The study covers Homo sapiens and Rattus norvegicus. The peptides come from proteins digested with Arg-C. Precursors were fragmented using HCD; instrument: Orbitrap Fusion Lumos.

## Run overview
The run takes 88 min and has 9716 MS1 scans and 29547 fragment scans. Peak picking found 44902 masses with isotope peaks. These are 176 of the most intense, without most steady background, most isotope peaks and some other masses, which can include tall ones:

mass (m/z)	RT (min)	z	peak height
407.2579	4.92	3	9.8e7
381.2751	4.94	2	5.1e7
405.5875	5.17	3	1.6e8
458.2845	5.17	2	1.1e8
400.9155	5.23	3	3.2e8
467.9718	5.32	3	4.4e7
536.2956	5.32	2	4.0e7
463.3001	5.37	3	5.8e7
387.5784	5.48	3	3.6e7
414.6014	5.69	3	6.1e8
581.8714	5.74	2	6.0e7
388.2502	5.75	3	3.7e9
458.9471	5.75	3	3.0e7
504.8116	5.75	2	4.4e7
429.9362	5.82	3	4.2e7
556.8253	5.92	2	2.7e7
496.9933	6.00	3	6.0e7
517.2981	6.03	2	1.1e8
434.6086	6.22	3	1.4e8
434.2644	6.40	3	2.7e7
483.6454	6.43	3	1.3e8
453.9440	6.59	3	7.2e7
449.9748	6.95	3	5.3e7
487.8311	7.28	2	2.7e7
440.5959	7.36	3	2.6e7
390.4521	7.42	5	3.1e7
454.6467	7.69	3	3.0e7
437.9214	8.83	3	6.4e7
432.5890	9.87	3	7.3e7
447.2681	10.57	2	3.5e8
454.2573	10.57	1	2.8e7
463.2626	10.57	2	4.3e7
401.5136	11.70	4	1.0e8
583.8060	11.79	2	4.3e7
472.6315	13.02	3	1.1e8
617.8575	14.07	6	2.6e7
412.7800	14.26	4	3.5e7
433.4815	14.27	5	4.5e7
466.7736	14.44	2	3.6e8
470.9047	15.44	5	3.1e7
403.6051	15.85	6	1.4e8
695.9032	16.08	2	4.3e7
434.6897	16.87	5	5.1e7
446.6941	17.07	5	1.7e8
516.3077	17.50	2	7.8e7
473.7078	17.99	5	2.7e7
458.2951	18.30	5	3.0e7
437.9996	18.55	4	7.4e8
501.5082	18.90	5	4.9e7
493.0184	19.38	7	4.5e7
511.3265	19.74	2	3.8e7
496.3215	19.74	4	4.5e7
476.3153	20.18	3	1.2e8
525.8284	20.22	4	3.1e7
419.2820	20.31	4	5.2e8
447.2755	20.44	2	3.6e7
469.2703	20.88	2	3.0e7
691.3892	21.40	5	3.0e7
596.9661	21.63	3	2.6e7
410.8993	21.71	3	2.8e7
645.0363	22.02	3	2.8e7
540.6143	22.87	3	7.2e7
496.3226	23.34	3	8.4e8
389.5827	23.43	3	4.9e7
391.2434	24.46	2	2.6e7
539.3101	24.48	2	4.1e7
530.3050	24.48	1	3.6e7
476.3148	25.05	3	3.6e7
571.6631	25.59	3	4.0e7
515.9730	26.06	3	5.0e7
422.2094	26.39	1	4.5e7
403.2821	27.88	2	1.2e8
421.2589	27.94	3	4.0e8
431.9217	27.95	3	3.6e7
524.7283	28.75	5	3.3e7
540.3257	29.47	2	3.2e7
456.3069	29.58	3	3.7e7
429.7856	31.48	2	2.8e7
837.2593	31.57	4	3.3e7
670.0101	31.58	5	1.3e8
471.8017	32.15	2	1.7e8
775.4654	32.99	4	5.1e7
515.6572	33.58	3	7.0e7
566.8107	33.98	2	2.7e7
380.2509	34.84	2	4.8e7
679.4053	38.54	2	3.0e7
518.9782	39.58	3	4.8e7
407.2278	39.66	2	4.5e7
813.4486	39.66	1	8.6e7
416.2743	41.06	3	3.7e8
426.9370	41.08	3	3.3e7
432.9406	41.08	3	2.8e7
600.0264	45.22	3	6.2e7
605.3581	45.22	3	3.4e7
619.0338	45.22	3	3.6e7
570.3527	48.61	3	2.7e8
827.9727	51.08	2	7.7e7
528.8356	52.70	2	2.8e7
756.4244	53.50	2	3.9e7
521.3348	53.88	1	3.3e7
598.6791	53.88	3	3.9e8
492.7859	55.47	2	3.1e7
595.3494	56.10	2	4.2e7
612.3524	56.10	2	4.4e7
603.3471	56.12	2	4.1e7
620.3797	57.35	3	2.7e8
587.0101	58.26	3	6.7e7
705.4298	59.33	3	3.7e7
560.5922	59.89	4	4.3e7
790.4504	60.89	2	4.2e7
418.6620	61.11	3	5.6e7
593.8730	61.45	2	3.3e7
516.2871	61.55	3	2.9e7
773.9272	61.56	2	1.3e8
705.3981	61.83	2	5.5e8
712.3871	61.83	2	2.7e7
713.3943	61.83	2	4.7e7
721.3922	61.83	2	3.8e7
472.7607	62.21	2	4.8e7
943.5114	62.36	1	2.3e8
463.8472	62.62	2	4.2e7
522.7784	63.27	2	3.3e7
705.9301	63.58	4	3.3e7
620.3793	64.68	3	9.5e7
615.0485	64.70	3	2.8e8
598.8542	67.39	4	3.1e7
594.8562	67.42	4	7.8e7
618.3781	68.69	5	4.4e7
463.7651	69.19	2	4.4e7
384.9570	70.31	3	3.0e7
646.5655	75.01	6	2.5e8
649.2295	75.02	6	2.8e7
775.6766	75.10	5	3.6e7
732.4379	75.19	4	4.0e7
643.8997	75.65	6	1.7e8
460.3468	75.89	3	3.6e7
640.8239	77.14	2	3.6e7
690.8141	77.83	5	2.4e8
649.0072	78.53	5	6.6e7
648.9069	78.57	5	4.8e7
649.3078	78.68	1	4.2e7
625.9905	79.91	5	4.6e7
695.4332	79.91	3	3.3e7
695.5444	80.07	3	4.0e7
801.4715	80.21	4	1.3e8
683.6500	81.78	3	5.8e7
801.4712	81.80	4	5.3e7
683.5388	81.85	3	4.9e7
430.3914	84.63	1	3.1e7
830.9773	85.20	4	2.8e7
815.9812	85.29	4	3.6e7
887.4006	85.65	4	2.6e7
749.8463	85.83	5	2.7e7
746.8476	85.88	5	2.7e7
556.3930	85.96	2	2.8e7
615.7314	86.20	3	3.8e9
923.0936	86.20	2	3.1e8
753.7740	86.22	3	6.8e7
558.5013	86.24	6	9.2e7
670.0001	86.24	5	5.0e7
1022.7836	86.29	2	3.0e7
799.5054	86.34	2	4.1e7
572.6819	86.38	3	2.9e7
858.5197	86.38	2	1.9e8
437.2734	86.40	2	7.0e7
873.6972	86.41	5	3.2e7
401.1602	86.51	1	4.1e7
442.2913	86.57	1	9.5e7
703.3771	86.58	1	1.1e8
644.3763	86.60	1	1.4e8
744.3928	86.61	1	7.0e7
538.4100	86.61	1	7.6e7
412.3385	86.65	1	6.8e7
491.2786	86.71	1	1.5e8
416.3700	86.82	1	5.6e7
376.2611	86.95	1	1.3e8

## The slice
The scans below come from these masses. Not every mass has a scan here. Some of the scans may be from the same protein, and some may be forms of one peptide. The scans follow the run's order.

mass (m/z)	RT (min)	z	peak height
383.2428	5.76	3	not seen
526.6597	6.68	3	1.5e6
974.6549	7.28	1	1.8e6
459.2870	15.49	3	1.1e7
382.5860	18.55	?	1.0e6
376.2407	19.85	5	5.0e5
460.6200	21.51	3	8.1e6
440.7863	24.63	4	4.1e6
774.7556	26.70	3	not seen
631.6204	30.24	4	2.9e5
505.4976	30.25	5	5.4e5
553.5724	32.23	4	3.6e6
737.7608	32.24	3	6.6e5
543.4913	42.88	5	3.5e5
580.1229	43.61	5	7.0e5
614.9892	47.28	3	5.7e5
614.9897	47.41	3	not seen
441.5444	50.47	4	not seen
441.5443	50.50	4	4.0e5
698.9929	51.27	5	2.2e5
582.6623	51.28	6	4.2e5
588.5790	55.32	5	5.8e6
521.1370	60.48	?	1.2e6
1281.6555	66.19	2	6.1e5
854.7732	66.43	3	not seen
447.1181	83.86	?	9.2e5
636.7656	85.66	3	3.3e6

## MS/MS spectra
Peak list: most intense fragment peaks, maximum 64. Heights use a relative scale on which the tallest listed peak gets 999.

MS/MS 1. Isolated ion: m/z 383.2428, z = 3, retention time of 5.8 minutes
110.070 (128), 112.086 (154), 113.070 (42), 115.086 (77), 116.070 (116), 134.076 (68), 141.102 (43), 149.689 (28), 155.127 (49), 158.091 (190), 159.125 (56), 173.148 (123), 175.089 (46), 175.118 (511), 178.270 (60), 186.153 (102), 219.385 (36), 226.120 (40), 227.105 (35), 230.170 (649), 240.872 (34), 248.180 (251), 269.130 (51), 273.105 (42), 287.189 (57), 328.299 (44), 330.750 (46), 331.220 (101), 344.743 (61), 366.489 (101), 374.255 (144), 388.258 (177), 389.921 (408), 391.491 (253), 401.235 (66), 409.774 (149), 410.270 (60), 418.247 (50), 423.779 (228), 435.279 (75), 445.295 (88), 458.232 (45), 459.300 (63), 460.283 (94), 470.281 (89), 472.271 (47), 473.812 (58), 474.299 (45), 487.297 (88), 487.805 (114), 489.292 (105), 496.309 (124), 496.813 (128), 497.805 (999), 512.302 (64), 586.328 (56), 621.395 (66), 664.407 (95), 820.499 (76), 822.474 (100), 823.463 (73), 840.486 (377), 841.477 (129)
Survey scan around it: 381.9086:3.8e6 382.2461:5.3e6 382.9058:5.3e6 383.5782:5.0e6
Matches: unassigned

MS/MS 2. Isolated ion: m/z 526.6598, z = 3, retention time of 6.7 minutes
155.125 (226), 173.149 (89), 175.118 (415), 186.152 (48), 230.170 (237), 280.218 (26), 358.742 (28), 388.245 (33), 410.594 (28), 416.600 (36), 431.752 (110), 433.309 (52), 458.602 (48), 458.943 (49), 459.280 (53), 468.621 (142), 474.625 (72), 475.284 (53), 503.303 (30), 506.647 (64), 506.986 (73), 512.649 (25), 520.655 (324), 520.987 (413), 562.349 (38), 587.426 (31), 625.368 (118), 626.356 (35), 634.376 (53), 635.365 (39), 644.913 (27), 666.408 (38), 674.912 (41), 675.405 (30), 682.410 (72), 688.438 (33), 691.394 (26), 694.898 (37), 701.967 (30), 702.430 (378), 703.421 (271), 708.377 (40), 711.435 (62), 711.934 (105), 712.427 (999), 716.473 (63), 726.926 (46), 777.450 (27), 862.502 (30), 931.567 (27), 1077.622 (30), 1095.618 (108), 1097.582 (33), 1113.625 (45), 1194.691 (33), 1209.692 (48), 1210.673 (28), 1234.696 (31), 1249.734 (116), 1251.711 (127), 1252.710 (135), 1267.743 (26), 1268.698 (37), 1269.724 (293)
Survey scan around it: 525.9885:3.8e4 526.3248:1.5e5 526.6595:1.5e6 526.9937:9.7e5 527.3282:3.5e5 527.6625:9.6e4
Matches:
#1 (+229.16)-K(+229.16)ESQK(+229.16)DR	0.90
From: SERPINE1 mRNA-binding protein 1 (SERBP1, Q8NC51, Homo sapiens)
Ion assignments:
mz,ion
175.118,y1 +R
862.502,y5
431.752,y5^2
587.426,b1 +(+229.16)-K(+229.16)
716.473,b2 +E
358.742,b2^2
931.567,b4 +SQ
644.913,b5^2 +K(+229.16)
702.430,b6^2 +D
520.655,precursor-H2O^3
520.987,precursor-NH3^3
230.170,tag ion

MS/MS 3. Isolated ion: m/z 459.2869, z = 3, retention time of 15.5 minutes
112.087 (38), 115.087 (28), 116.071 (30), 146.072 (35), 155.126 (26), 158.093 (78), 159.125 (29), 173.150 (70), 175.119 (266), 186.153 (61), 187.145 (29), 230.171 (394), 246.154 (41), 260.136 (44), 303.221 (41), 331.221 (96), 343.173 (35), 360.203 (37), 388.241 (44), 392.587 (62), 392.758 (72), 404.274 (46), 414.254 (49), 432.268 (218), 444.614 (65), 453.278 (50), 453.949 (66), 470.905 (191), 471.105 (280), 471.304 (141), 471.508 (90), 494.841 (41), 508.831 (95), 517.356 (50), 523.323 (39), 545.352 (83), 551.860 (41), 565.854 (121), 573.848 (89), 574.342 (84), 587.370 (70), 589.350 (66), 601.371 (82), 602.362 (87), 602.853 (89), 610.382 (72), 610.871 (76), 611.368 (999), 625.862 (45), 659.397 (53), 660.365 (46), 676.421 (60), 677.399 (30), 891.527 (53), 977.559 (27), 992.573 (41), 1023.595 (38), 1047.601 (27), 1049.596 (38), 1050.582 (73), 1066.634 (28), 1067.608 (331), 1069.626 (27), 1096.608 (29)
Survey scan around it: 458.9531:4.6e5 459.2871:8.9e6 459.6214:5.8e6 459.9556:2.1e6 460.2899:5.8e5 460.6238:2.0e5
Matches:
#1 (+229.16)-TTINK(+229.16)NAR	0.99
From: Large ribosomal subunit protein eL28 (RPL28, P46779, Homo sapiens)
Ion assignments:
mz,ion
175.119,y1 +R
246.154,y2 +A
360.203,y3 +N
523.323,y7^2
331.221,b1 +(+229.16)-T
432.268,b2 +T
545.352,b3 +I
659.397,b4 +N
508.831,b5^2 +K(+229.16)
565.854,b6^2 +N
601.371,b7^2 +A
158.093,y1-NH3
343.173,y3-NH3
414.254,b2-H2O
303.221,a1
404.274,a2
517.356,a3
112.087,imm(R-NH3)
230.171,tag ion

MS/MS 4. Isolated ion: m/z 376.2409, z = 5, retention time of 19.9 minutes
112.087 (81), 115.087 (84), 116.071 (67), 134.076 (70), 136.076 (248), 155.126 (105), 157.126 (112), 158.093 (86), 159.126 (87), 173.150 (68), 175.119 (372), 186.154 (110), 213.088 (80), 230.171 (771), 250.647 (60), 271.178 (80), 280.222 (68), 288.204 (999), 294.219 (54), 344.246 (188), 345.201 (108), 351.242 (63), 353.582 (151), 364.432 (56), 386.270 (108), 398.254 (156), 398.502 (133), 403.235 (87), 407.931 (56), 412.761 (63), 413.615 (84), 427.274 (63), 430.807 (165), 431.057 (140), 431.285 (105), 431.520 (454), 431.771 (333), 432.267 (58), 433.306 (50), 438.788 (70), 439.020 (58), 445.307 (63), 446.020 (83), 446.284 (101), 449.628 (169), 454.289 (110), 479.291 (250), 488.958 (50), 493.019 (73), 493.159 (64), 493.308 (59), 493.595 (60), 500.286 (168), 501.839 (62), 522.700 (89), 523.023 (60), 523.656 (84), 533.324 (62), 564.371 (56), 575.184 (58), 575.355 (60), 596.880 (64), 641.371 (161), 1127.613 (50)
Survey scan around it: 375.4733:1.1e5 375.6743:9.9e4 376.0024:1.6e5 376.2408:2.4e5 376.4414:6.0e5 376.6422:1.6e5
Matches:
#1 (+229.16)-K(+229.16)NK(+229.16)YRPDLR	0.99
From: Large ribosomal subunit protein eL28 (RPL28, P46779, Homo sapiens)
Ion assignments:
mz,ion
175.119,y1 +R
288.204,y2 +L
403.235,y3 +D
500.286,y4 +P
250.647,y4^2
294.219,b1^2 +(+229.16)-K(+229.16)
351.242,b2^2 +N
353.582,b3^3 +K(+229.16)
407.931,b4^3 +Y
158.093,y1-NH3
271.178,y2-NH3
112.087,imm(R-NH3)
136.076,imm(Y)
230.171,tag ion

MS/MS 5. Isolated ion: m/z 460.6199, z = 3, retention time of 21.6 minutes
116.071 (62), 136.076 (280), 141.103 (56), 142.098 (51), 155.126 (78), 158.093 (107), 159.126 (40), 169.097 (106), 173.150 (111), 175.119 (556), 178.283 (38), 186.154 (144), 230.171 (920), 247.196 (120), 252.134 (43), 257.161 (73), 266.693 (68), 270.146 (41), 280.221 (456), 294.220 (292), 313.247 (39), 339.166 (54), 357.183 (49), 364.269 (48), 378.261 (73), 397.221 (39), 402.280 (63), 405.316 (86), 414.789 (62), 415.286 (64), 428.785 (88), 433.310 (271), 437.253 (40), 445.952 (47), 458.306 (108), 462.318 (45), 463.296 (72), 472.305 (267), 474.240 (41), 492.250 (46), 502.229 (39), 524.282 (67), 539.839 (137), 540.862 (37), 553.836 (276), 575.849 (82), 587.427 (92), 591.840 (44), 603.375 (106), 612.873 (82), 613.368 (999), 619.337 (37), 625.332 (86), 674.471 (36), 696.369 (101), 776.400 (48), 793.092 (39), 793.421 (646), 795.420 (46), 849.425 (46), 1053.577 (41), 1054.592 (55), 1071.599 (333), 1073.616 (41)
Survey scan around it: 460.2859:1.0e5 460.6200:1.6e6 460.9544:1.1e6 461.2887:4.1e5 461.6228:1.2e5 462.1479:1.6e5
Matches:
#1 (+229.16)-K(+229.16)PATSYVR	0.99
From: Large ribosomal subunit protein eL28 (RPL28, P46779, Homo sapiens)
Ion assignments:
mz,ion
175.119,y1 +R
437.253,y3 +YV
524.282,y4 +S
625.332,y5 +T
696.369,y6 +A
793.421,y7 +P
397.221,y7^2
587.427,b1 +(+229.16)-K(+229.16)
294.220,b1^2
378.261,b3^2 +PA
428.785,b4^2 +T
472.305,b5^2 +S
553.836,b6^2 +Y
603.375,b7^2 +V
158.093,y1-NH3
257.161,y2-NH3
776.400,y7-NH3
463.296,b5-H2O^2
252.134,internal-PAT-H2O
270.146,internal-PAT
136.076,imm(Y)
230.171,tag ion

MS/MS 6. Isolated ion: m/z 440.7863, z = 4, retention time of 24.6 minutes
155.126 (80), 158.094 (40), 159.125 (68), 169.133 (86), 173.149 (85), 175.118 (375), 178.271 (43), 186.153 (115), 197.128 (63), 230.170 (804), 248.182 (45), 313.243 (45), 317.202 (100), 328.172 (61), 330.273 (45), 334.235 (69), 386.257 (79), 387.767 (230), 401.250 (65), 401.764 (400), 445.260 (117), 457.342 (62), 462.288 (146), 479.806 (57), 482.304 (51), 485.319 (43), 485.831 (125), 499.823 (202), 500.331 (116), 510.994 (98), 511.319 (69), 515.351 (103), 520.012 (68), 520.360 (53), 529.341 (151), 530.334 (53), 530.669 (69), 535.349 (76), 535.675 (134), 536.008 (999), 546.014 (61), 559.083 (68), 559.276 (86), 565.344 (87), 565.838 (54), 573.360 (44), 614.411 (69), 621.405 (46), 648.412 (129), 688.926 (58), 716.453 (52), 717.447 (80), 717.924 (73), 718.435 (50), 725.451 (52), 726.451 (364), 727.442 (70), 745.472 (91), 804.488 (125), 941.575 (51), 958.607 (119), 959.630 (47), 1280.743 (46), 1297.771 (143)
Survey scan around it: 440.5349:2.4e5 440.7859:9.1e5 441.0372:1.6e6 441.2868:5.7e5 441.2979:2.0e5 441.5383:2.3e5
Matches:
#1 (+229.16)-SQK(+229.16)PVMVK(+229.16)R	0.99
From: Large ribosomal subunit protein eL28 (RPL28, P46779, Homo sapiens)
Ion assignments:
mz,ion
175.118,y1 +R
958.607,y6
479.806,y6^2
317.202,b1 +(+229.16)-S
445.260,b2 +Q
401.764,b3^2 +K(+229.16)
499.823,b5^2 +PV
565.344,b6^2 +M
529.341,b8^3 +VK(+229.16)
158.094,y1-NH3
515.351,y2-NH3
941.575,y6-NH3
230.170,tag ion

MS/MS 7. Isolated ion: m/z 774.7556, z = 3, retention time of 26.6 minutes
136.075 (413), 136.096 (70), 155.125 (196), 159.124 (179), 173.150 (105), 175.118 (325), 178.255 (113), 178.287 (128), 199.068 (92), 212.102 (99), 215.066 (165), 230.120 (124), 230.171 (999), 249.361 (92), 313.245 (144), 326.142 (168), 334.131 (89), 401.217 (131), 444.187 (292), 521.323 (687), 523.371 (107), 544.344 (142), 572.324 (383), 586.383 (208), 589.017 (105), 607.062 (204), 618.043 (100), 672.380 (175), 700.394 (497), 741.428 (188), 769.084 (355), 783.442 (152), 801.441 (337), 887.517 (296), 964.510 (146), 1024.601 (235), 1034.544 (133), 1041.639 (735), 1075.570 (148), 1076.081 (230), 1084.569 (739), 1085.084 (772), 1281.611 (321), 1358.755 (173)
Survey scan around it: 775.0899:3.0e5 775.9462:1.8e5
Matches:
#1 (+229.16)-NK(+100.02)QTYSTEPNNLK(+229.16)AR	0.40
From: Large ribosomal subunit protein eL28 (RPL28, P46779, Homo sapiens), if the peptide is right
Ion assignments:
mz,ion
175.118,y1 +R
1041.639,y7
521.323,y7^2
1358.755,y10 +STE
572.324,b2 +(+229.16)-NK(+100.02)
700.394,b3 +Q
801.441,b4 +T
401.217,b4^2
964.510,b5 +Y
1281.611,b8 +STE
586.383,y3-NH3
1024.601,y7-NH3
672.380,a3
769.084,precursor-NH3^3
212.102,internal-PN
136.075,imm(Y)
230.171,tag ion

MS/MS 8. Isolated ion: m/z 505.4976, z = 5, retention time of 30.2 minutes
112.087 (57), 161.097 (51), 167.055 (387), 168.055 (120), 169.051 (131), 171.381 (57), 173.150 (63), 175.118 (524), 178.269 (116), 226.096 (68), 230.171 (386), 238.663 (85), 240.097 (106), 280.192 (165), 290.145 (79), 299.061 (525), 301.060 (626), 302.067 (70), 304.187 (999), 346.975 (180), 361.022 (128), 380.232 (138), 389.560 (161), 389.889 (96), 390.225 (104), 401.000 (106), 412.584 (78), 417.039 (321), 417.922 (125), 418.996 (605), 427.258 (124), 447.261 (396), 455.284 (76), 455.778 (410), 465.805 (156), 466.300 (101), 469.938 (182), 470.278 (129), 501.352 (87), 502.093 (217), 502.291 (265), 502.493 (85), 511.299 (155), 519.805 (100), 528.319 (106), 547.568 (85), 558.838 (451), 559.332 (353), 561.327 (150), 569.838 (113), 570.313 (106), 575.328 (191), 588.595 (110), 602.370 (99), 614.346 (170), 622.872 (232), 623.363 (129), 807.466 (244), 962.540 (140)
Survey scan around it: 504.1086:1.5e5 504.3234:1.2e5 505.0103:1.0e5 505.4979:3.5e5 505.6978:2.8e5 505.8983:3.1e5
Matches:
#1 (+229.16)-VGRRPDQQLQGEGK(+229.16)IIDR	0.90
From: SERPINE1 mRNA-binding protein 1 (SERBP1, Q8NC51, Homo sapiens)
Ion assignments:
mz,ion
175.118,y1 +R
290.145,y2 +D
465.805,y6^2
558.838,y8^2 +GE
622.872,y9^2 +Q
807.466,y12^2 +QQL
455.778,b6^2
304.187,b6^3
519.805,b7^2 +Q
389.560,b8^3 +Q
427.258,b9^3 +L
469.938,b10^3 +Q
614.346,y9-NH3^2
447.261,b6-NH3^2
511.299,b7-NH3^2
575.328,b8-NH3^2
502.093,precursor-NH3^5
112.087,imm(R-NH3)
230.171,tag ion
502.291,precursor-NH3^5 isotope
502.493,precursor-NH3^5 2nd isotope

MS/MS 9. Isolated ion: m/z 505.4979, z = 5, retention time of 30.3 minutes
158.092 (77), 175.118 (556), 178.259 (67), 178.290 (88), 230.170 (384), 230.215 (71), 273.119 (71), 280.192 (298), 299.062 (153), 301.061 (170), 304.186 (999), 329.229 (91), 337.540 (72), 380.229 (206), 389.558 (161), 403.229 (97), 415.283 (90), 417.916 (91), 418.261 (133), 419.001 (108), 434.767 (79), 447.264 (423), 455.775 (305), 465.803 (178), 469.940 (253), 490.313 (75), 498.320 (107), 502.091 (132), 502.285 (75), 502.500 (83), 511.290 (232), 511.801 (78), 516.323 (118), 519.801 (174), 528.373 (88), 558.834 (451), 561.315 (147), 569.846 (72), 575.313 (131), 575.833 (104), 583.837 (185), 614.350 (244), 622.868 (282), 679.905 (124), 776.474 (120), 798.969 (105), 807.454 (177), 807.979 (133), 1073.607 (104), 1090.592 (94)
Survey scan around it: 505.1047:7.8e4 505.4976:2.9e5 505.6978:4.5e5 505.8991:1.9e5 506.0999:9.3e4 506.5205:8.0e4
Same precursor as scan 8 and at about the same time. Shared peaks include scan 8's b7^2, b8^3, b10^3, y1, y6^2, y8^2, y9^2 and y12^2.
Matches:
#1 (+229.16)-VGRRPDQQLQGEGK(+229.16)IIDR	0.99
From: SERPINE1 mRNA-binding protein 1 (SERBP1, Q8NC51, Homo sapiens)
Ion assignments:
mz,ion
175.118,y1 +R
403.229,y3 +ID
516.323,y4 +I
465.803,y6^2 +GK(+229.16)
558.834,y8^2 +GE
622.868,y9^2 +Q
807.454,y12^2 +QQL
455.775,b6^2
304.186,b6^3
519.801,b7^2 +Q
583.837,b8^2 +Q
389.558,b8^3
469.940,b10^3 +LQ
158.092,y1-NH3
273.119,y2-NH3
614.350,y9-NH3^2
447.264,b6-NH3^2
511.290,b7-NH3^2
575.313,b8-NH3^2
502.091,precursor-NH3^5
528.373,internal-GK(+229.16)I
230.170,tag ion

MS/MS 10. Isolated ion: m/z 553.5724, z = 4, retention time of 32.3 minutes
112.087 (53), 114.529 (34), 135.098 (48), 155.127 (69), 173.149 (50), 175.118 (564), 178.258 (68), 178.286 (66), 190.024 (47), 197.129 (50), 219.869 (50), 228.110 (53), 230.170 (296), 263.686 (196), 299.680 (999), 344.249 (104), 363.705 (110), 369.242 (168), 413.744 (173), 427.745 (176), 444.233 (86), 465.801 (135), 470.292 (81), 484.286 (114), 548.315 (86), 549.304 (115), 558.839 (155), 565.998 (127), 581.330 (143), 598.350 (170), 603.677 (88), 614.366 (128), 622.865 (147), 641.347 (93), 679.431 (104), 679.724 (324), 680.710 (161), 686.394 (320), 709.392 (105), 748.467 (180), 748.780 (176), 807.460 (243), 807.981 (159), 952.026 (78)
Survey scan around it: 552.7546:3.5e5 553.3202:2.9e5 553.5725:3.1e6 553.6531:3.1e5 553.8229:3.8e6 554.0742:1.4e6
Against scan 8, the neutral mass is about 312.19 Da lighter. Shared peaks include scan 8's y1, y6^2, y8^2, y9^2 and y12^2. Moved by the same mass, divided by the ion's charge: that scan's b6^2 to 299.680 (b3^2 here), b7^2 to 363.705 (b4^2 here).
Matches:
#1 (+229.16)-RPDQQLQGEGK(+229.16)IIDR	0.99
From: SERPINE1 mRNA-binding protein 1 (SERBP1, Q8NC51, Homo sapiens)
Ion assignments:
mz,ion
175.118,y1 +R
465.801,y6^2
558.839,y8^2 +GE
622.865,y9^2 +Q
807.460,y12^2 +QQL
598.350,b3 +(+229.16)-RPD
299.680,b3^2
363.705,b4^2 +Q
427.745,b5^2 +Q
484.286,b6^2 +L
548.315,b7^2 +Q
641.347,b9^2 +GE
565.998,b11^3 +GK(+229.16)
603.677,b12^3 +I
679.724,b14^3 +ID
581.330,b3-NH3
709.392,b4-NH3
549.304,precursor-NH3^4
112.087,imm(R-NH3)
230.170,tag ion

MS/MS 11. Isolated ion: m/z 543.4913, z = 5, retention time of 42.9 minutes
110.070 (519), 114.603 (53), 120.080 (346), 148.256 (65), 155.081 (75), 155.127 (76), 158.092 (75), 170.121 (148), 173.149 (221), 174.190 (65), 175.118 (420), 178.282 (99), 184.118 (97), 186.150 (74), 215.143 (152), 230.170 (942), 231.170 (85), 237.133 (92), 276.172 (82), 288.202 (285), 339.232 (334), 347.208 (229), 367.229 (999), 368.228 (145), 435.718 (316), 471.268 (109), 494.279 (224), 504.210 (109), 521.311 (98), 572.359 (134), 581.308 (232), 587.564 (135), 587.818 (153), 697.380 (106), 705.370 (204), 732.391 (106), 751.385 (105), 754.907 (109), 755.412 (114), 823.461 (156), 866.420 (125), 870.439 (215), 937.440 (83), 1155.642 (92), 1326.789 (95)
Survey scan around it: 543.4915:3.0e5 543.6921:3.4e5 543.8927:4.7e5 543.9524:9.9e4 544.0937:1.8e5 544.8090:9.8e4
Matches:
#1 (+229.16)-HPGSFDVVHVK(+229.16)DANGNSFATR	0.99
From: Small ribosomal subunit protein eS4, X isoform (RPS4X, P62701, Homo sapiens) (or a close relative)
Ion assignments:
mz,ion
175.118,y1 +R
276.172,y2 +T
347.208,y3 +A
494.279,y4 +F
581.308,y5 +S
866.420,y8 +NGN
937.440,y9 +A
705.370,y11^2 +K(+229.16)D
754.907,y12^2 +V
367.229,b1 +(+229.16)-H
184.118,b1^2
521.311,b3 +PG
755.412,b5 +SF
870.439,b6 +D
435.718,b6^2
158.092,y1-NH3
339.232,a1
504.210,internal-PGSFD
110.070,imm(H)
120.080,imm(F)
230.170,tag ion

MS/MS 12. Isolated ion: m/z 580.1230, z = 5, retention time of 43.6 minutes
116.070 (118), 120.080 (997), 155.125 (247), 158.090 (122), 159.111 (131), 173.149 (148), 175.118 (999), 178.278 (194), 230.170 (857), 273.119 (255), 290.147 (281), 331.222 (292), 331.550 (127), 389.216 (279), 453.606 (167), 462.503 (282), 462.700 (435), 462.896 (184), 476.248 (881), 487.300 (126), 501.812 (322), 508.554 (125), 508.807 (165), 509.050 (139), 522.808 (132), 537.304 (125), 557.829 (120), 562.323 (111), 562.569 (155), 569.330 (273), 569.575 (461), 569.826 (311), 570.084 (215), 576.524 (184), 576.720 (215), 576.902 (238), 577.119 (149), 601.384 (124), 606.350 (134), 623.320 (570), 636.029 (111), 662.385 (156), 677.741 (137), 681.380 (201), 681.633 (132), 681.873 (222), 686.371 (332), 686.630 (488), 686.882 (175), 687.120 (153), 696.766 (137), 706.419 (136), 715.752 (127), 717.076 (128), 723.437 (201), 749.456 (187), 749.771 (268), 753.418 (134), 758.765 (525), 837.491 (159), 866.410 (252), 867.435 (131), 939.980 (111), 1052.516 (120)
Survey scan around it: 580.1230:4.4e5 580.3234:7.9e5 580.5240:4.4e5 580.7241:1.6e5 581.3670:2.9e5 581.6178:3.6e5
Matches:
#1 (+229.16)-RFEK(+229.16)PLEEK(+229.16)GEGGEFSVDR	0.99
From: SERPINE1 mRNA-binding protein 1 (SERBP1, Q8NC51, Homo sapiens)
Ion assignments:
mz,ion
175.118,y1 +R
290.147,y2 +D
389.216,y3 +V
476.248,y4 +S
623.320,y5 +F
866.410,y8 +GGE
662.385,b3 +(+229.16)-RFE
677.741,b11^3
715.752,b13^3 +GG
758.765,b14^3 +E
158.090,y1-NH3
273.119,y2-NH3
501.812,b4-NH3^2
576.524,precursor-H2O^5
576.720,precursor-NH3^5
120.080,imm(F)
230.170,tag ion

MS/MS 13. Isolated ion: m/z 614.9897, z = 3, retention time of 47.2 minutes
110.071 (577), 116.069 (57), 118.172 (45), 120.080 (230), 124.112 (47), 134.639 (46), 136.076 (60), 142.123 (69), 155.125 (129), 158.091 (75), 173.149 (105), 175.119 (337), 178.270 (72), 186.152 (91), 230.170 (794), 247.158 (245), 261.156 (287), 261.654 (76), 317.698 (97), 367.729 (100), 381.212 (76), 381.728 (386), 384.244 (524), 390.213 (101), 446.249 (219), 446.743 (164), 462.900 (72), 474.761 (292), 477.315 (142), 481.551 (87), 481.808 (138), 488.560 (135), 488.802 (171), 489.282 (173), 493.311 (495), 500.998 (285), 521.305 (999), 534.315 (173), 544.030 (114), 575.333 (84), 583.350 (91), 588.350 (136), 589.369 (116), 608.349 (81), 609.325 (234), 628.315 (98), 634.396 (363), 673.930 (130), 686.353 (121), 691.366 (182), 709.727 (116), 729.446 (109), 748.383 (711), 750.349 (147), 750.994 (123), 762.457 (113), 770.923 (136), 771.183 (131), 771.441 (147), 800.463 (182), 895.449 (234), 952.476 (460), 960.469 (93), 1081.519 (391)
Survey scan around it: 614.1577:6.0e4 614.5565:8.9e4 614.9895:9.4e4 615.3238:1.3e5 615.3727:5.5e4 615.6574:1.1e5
Matches:
#1 [+229.1629]-PGHLQEGFGCVVTNR	0.90
From: SERPINE1 mRNA-binding protein 1 (SERBP1, Q8NC51, Homo sapiens)
Ion assignments:
mz,ion
175.119,y1 +R
390.213,y3 +TN
489.282,y4 +V
588.350,y5 +V
691.366,y6 +C
748.383,y7 +G
895.449,y8 +F
952.476,y9 +G
1081.519,y10 +E
384.244,b2 +[+229.1629]-PG
521.305,b3 +H
261.156,b3^2
634.396,b4 +L
317.698,b4^2
762.457,b5 +Q
381.728,b5^2
446.249,b6^2 +E
474.761,b7^2 +G
628.315,b10^2 +FGC
158.091,y1-NH3
750.349,y14-NH3^2
493.311,a3
609.325,precursor-NH3^3
110.071,imm(H)
120.080,imm(F)
230.170,tag ion

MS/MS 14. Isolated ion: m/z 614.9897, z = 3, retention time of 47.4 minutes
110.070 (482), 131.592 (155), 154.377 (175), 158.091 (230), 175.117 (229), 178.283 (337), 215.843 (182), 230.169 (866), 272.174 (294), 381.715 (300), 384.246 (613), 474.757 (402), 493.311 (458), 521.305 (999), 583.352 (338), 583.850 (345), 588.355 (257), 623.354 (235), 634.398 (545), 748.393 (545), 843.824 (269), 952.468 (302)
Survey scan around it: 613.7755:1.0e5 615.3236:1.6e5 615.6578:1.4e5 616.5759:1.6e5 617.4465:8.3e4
The same precursor as scan 13 and at about the same time. Recurring here: scan 13's b2, b3, b4, b7^2, y1, y5 and y9.
Matches:
#1 [+229.1629]-PGHLQEGFGCVVTNR	0.90
From: SERPINE1 mRNA-binding protein 1 (SERBP1, Q8NC51, Homo sapiens)
Ion assignments:
mz,ion
175.117,y1 +R
588.355,y5
952.468,y9
384.246,b2 +[+229.1629]-PG
521.305,b3 +H
634.398,b4 +L
474.757,b7^2 +QEG
158.091,y1-NH3
493.311,a3
110.070,imm(H)
230.169,tag ion

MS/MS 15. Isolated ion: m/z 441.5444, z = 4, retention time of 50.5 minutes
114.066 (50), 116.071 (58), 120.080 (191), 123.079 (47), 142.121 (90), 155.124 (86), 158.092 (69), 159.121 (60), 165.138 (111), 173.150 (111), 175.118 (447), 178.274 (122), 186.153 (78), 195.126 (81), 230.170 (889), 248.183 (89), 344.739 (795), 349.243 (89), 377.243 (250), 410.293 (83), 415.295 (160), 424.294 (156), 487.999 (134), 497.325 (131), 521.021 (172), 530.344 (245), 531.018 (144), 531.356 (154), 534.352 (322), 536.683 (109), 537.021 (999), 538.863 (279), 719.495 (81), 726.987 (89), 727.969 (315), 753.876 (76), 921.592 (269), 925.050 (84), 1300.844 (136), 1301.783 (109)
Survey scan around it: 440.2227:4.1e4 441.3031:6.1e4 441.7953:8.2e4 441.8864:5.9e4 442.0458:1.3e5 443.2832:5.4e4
Matches:
#1 (+229.16)-FIK(+229.16)IDGK(+229.16)VR	0.80
#2 (+229.16)-FLK(+229.16)IDGK(+229.16)VR	0.15
These differ only by I and L, which have the same mass.
From: Small ribosomal subunit protein eS4, X isoform (RPS4X, P62701, Homo sapiens) (or a close relative)
Ion assignments, assuming the first:
mz,ion
175.118,y1 +R
344.739,y4^2 +GK(+229.16)V
377.243,b1 +(+229.16)-F
424.294,b3^2 +IK(+229.16)
497.325,b7^3
530.344,b8^3 +V
158.092,y1-NH3
415.295,b3-H2O^2
349.243,a1
120.080,imm(F)
230.170,tag ion

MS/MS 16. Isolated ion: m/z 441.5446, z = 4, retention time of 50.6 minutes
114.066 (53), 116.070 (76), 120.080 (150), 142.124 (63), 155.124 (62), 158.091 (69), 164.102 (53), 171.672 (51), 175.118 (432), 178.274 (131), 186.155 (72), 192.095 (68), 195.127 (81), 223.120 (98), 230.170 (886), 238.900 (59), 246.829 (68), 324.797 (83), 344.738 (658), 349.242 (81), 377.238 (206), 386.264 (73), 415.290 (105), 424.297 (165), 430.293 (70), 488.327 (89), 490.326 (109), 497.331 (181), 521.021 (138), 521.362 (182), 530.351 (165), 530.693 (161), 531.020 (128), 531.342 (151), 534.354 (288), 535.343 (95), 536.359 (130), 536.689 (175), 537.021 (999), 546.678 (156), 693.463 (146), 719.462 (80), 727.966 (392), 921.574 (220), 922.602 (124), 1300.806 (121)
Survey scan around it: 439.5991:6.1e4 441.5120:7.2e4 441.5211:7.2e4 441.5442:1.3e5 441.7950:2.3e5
Matches:
#1 (+229.16)-FIK(+229.16)IDGK(+229.16)VR	0.85
#2 (+229.16)-FLK(+229.16)IDGK(+229.16)VR	0.15
These differ only by I and L, which have the same mass.
From: Small ribosomal subunit protein eS4, X isoform (RPS4X, P62701, Homo sapiens) (or a close relative)
Ion assignments, assuming the first:
mz,ion
175.118,y1 +R
344.738,y4^2 +GK(+229.16)V
377.238,b1 +(+229.16)-F
490.326,b2 +I
424.297,b3^2 +K(+229.16)
497.331,b7^3
530.351,b8^3 +V
158.091,y1-NH3
415.290,b3-H2O^2
349.242,a1
120.080,imm(F)
230.170,tag ion

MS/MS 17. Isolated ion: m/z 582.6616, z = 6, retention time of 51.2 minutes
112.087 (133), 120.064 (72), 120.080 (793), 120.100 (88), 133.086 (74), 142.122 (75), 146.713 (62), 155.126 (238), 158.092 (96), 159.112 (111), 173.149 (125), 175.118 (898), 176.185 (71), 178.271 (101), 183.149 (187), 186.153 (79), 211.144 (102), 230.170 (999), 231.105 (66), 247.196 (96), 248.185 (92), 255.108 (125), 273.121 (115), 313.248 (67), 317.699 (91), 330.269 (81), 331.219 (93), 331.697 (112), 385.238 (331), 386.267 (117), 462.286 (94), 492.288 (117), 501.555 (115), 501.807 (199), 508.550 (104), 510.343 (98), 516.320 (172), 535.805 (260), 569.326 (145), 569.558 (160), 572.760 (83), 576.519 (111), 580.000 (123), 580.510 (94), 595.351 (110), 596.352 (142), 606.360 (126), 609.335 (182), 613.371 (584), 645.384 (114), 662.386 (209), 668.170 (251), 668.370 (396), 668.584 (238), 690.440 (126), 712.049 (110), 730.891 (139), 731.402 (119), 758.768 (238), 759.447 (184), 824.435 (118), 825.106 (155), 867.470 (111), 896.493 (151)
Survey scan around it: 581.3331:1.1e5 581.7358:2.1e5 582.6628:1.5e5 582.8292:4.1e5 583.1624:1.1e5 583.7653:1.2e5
Relative to scan 12, the neutral mass is about 594.35 Da heavier. Recurring here: that scan's b3, b14^3 and y1.
Matches:
#1 (+229.16)-RFEK(+229.16)PLEEK(+229.16)GEGGEFSVDRPIIDR	0.90
From: SERPINE1 mRNA-binding protein 1 (SERBP1, Q8NC51, Homo sapiens)
Ion assignments:
mz,ion
175.118,y1 +R
516.320,y4 +IID
613.371,y5 +P
385.238,y6^2 +R
492.288,y8^2 +VD
535.805,y9^2 +S
609.335,y10^2 +F
730.891,y13^2 +GGE
386.267,b1 +(+229.16)-R
662.386,b3 +FE
331.697,b3^2
758.768,b14^3
158.092,y1-NH3
273.121,y2-NH3
595.351,y5-H2O
596.352,y5-NH3
867.470,y7-NH3
501.807,b4-NH3^2
183.149,internal-PL-CO
211.144,internal-PL
112.087,imm(R-NH3)
120.080,imm(F)
230.170,tag ion

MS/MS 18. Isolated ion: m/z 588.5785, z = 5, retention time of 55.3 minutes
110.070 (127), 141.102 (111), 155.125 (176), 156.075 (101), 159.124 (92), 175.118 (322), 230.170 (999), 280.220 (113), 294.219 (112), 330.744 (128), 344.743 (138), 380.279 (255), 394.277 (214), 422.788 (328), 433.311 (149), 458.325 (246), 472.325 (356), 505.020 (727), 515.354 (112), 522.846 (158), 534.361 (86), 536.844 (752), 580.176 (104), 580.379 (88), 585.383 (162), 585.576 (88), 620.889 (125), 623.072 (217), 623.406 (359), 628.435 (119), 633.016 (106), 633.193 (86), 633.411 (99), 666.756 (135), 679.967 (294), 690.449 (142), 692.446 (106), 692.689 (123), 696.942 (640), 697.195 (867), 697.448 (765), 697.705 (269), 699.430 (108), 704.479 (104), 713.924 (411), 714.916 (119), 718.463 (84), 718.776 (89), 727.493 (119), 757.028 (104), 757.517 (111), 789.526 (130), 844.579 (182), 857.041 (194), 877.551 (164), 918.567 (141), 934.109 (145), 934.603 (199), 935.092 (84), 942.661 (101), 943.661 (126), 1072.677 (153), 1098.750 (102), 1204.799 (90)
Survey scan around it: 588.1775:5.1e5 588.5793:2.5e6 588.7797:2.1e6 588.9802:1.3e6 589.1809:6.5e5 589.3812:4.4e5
Matches:
#1 (+229.16)-K(+229.16)TVGVEPAADGK(+229.16)GVVVVIK(+229.16)R	0.99
From: Large ribosomal subunit protein eL28 (RPL28, P46779, Homo sapiens)
Ion assignments:
mz,ion
175.118,y1 +R
942.661,y6
1098.750,y8 +GV
757.028,y10^2 +GK(+229.16)
505.020,y10^3
934.109,y14^2
623.072,y14^3
294.219,b1^2 +(+229.16)-K(+229.16)
344.743,b2^2 +T
394.277,b3^2 +V
844.579,b4 +G
422.788,b4^2
472.325,b5^2 +V
1072.677,b6 +E
536.844,b6^2
620.889,b8^2 +PA
713.924,b10^2 +AD
699.430,b15^3
515.354,y2-NH3
628.435,y3-NH3
727.493,y4-NH3
230.170,tag ion
623.406,y14^3 isotope
934.603,y14^2 isotope

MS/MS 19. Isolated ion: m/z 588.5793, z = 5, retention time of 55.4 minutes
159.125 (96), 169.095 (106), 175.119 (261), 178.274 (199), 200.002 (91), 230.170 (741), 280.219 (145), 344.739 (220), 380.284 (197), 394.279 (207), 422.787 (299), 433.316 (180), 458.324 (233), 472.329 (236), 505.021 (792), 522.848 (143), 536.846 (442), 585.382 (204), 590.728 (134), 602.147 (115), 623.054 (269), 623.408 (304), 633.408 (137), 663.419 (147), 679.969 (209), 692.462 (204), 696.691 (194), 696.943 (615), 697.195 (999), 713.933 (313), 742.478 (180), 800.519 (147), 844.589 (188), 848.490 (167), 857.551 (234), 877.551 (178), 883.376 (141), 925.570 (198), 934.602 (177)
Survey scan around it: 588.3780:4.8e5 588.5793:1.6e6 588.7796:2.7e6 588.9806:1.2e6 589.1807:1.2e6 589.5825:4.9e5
The same precursor as scan 18 and at about the same time. Recurring here: that scan's b3^2, b4, b4^2, b5^2, b6^2, b10^2, y1 and y10^3.
Matches:
#1 (+229.16)-K(+229.16)TVGVEPAADGK(+229.16)GVVVVIK(+229.16)R	0.90
From: Large ribosomal subunit protein eL28 (RPL28, P46779, Homo sapiens)
Ion assignments:
mz,ion
175.119,y1 +R
505.021,y10^3
590.728,y13^3 +AAD
344.739,b2^2 +(+229.16)-K(+229.16)T
394.279,b3^2 +V
844.589,b4 +G
422.787,b4^2
472.329,b5^2 +V
536.846,b6^2 +E
585.382,b7^2 +P
713.933,b10^2 +AAD
925.570,y14-NH3^2
230.170,tag ion

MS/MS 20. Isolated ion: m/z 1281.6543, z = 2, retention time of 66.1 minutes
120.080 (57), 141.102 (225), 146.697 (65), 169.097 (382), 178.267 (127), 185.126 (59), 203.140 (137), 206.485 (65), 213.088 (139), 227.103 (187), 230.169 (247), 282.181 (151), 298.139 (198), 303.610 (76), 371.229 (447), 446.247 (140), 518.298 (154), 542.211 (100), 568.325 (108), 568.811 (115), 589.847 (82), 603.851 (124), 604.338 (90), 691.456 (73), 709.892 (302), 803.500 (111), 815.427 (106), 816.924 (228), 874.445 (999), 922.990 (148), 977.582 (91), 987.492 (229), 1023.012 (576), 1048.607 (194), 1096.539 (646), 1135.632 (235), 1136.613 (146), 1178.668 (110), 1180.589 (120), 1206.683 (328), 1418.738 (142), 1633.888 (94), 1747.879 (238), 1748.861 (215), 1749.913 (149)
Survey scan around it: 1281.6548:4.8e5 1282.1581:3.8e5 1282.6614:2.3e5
Matches:
#1 (+229.16)-TDK(+229.16)SSASAPDVDDPEAFPALA	0.99
From: SERPINE1 mRNA-binding protein 1 (SERBP1, Q8NC51, Homo sapiens)
Ion assignments:
mz,ion
203.140,y2 +LA
371.229,y4 +PA
518.298,y5 +F
815.427,y8 +PEA
446.247,b2 +(+229.16)-TD
803.500,b3 +K(+229.16)
977.582,b5 +SS
1048.607,b6 +A
1135.632,b7 +S
1206.683,b8 +A
1418.738,b10 +PD
709.892,b10^2
816.924,b12^2 +VD
1747.879,b13 +D
874.445,b13^2
987.492,b15^2 +PE
1023.012,b16^2 +A
1096.539,b17^2 +F
1180.589,b19^2 +PA
141.102,internal-AP-CO
169.097,internal-AP
213.088,internal-PD
227.103,internal-PE
282.181,internal-PAL
298.139,internal-PEA
542.211,internal-PDVDD
120.080,imm(F)
230.169,tag ion

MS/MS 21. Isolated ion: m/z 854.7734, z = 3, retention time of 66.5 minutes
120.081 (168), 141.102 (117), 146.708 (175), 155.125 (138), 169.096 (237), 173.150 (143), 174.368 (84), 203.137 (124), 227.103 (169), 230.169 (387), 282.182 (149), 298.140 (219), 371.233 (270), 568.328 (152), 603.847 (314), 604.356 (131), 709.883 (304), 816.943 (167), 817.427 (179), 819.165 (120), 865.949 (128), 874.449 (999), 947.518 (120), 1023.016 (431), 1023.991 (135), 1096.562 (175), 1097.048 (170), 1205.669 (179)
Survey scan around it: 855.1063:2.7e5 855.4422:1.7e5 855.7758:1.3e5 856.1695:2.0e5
The same neutral mass as scan 20, at another charge and at about the same time. Recurring here: scan 20's b10^2, b13^2, b16^2, b17^2, y2 and y4.
Matches:
#1 (+229.16)-TDK(+229.16)SSASAPDVDDPEAFPALA	0.90
From: SERPINE1 mRNA-binding protein 1 (SERBP1, Q8NC51, Homo sapiens)
Ion assignments:
mz,ion
203.137,y2 +LA
371.233,y4 +PA
568.328,b7^2
603.847,b8^2 +A
709.883,b10^2 +PD
816.943,b12^2 +VD
874.449,b13^2 +D
1023.016,b16^2 +PEA
1096.562,b17^2 +F
865.949,b13-NH3^2
227.103,internal-PE
282.182,internal-PAL
298.140,internal-PEA
120.081,imm(F)

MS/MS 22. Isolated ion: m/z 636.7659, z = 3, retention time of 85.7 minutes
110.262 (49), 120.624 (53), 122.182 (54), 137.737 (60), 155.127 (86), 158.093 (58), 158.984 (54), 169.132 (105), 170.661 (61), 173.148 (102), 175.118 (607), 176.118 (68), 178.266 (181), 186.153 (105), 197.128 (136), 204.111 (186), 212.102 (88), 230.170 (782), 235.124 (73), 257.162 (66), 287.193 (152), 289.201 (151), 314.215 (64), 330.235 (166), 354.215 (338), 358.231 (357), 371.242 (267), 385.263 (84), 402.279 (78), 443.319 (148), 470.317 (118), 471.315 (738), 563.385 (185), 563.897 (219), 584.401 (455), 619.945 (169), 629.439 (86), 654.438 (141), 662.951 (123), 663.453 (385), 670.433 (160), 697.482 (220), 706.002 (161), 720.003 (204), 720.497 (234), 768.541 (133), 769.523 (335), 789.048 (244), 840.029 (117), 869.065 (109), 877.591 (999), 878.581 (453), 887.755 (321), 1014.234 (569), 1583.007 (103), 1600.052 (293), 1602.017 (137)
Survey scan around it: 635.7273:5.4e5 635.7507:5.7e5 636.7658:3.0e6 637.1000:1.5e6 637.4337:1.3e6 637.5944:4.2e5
Matches:
#1 (+229.16)-GAIILAK(+229.16)LSIVPVR	0.99
From: Small ribosomal subunit protein uS5 (RPS2, P15880, Homo sapiens)
Ion assignments:
mz,ion
175.118,y1 +R
371.242,y3 +PV
470.317,y4 +V
670.433,y6 +SI
662.951,y10^2
287.193,b1 +(+229.16)-G
358.231,b2 +A
471.315,b3 +I
584.401,b4 +I
697.482,b5 +L
563.385,b7^2 +AK(+229.16)
619.945,b8^2 +L
663.453,b9^2 +S
720.003,b10^2 +I
769.523,b11^2 +V
158.093,y1-NH3
257.162,y2-NH3
354.215,y3-NH3
654.438,b9-H2O^2
330.235,a2
443.319,a3
197.128,internal-VP
230.170,tag ion

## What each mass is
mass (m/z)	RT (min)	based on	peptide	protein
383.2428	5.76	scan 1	not assigned	-
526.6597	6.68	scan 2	(+229.16)-K(+229.16)ESQK(+229.16)DR	SERBP1
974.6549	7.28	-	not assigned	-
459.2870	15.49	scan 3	(+229.16)-TTINK(+229.16)NAR	RPL28
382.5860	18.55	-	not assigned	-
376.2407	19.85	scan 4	(+229.16)-K(+229.16)NK(+229.16)YRPDLR	RPL28
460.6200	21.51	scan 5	(+229.16)-K(+229.16)PATSYVR	RPL28
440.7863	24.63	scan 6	(+229.16)-SQK(+229.16)PVMVK(+229.16)R	RPL28
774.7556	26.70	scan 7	(+229.16)-NK(+100.02)QTYSTEPNNLK(+229.16)AR (only a guess)	RPL28, if the peptide is right
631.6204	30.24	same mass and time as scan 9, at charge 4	(+229.16)-VGRRPDQQLQGEGK(+229.16)IIDR	SERBP1
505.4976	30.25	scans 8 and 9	(+229.16)-VGRRPDQQLQGEGK(+229.16)IIDR	SERBP1
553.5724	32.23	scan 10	(+229.16)-RPDQQLQGEGK(+229.16)IIDR	SERBP1
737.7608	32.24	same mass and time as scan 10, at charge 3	(+229.16)-RPDQQLQGEGK(+229.16)IIDR	SERBP1
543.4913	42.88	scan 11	(+229.16)-HPGSFDVVHVK(+229.16)DANGNSFATR	RPS4X (or a close relative)
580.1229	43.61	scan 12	(+229.16)-RFEK(+229.16)PLEEK(+229.16)GEGGEFSVDR	SERBP1
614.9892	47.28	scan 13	[+229.1629]-PGHLQEGFGCVVTNR	SERBP1
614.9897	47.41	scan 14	[+229.1629]-PGHLQEGFGCVVTNR	SERBP1
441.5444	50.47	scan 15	(+229.16)-FIK(+229.16)IDGK(+229.16)VR (I or L uncertain)	RPS4X (or a close relative)
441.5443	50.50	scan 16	(+229.16)-FIK(+229.16)IDGK(+229.16)VR	RPS4X (or a close relative)
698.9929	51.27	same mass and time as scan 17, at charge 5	(+229.16)-RFEK(+229.16)PLEEK(+229.16)GEGGEFSVDRPIIDR	SERBP1
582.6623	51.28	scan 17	(+229.16)-RFEK(+229.16)PLEEK(+229.16)GEGGEFSVDRPIIDR	SERBP1
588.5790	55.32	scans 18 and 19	(+229.16)-K(+229.16)TVGVEPAADGK(+229.16)GVVVVIK(+229.16)R	RPL28
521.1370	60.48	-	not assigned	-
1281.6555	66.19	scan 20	(+229.16)-TDK(+229.16)SSASAPDVDDPEAFPALA	SERBP1
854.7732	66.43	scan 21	(+229.16)-TDK(+229.16)SSASAPDVDDPEAFPALA	SERBP1
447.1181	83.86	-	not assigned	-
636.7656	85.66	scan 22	(+229.16)-GAIILAK(+229.16)LSIVPVR	RPS2

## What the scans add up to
- Scans 2, 8, 9, 10, 12, 13, 14, 17, 20 and 21: 7 peptides of SERPINE1 mRNA-binding protein 1 (SERBP1, Q8NC51, Homo sapiens). These scans cover residues 2-16, 72-78, 109-126, 137-160 and 388-408 of its 408 residues.
- Scans 3, 4, 5, 6, 18 and 19: 5 peptides of Large ribosomal subunit protein eL28 (RPL28, P46779, Homo sapiens). These scans cover residues 47-66, 72-87, 99-107 and 120-128 of its 137 residues. Scan 7 may belong here too.
- Scans 11, 15 and 16: 2 peptides of Small ribosomal subunit protein eS4, X isoform (RPS4X, P62701, Homo sapiens). These scans cover residues 69-77 and 201-221 of its 263 residues. Each could also come from a close relative.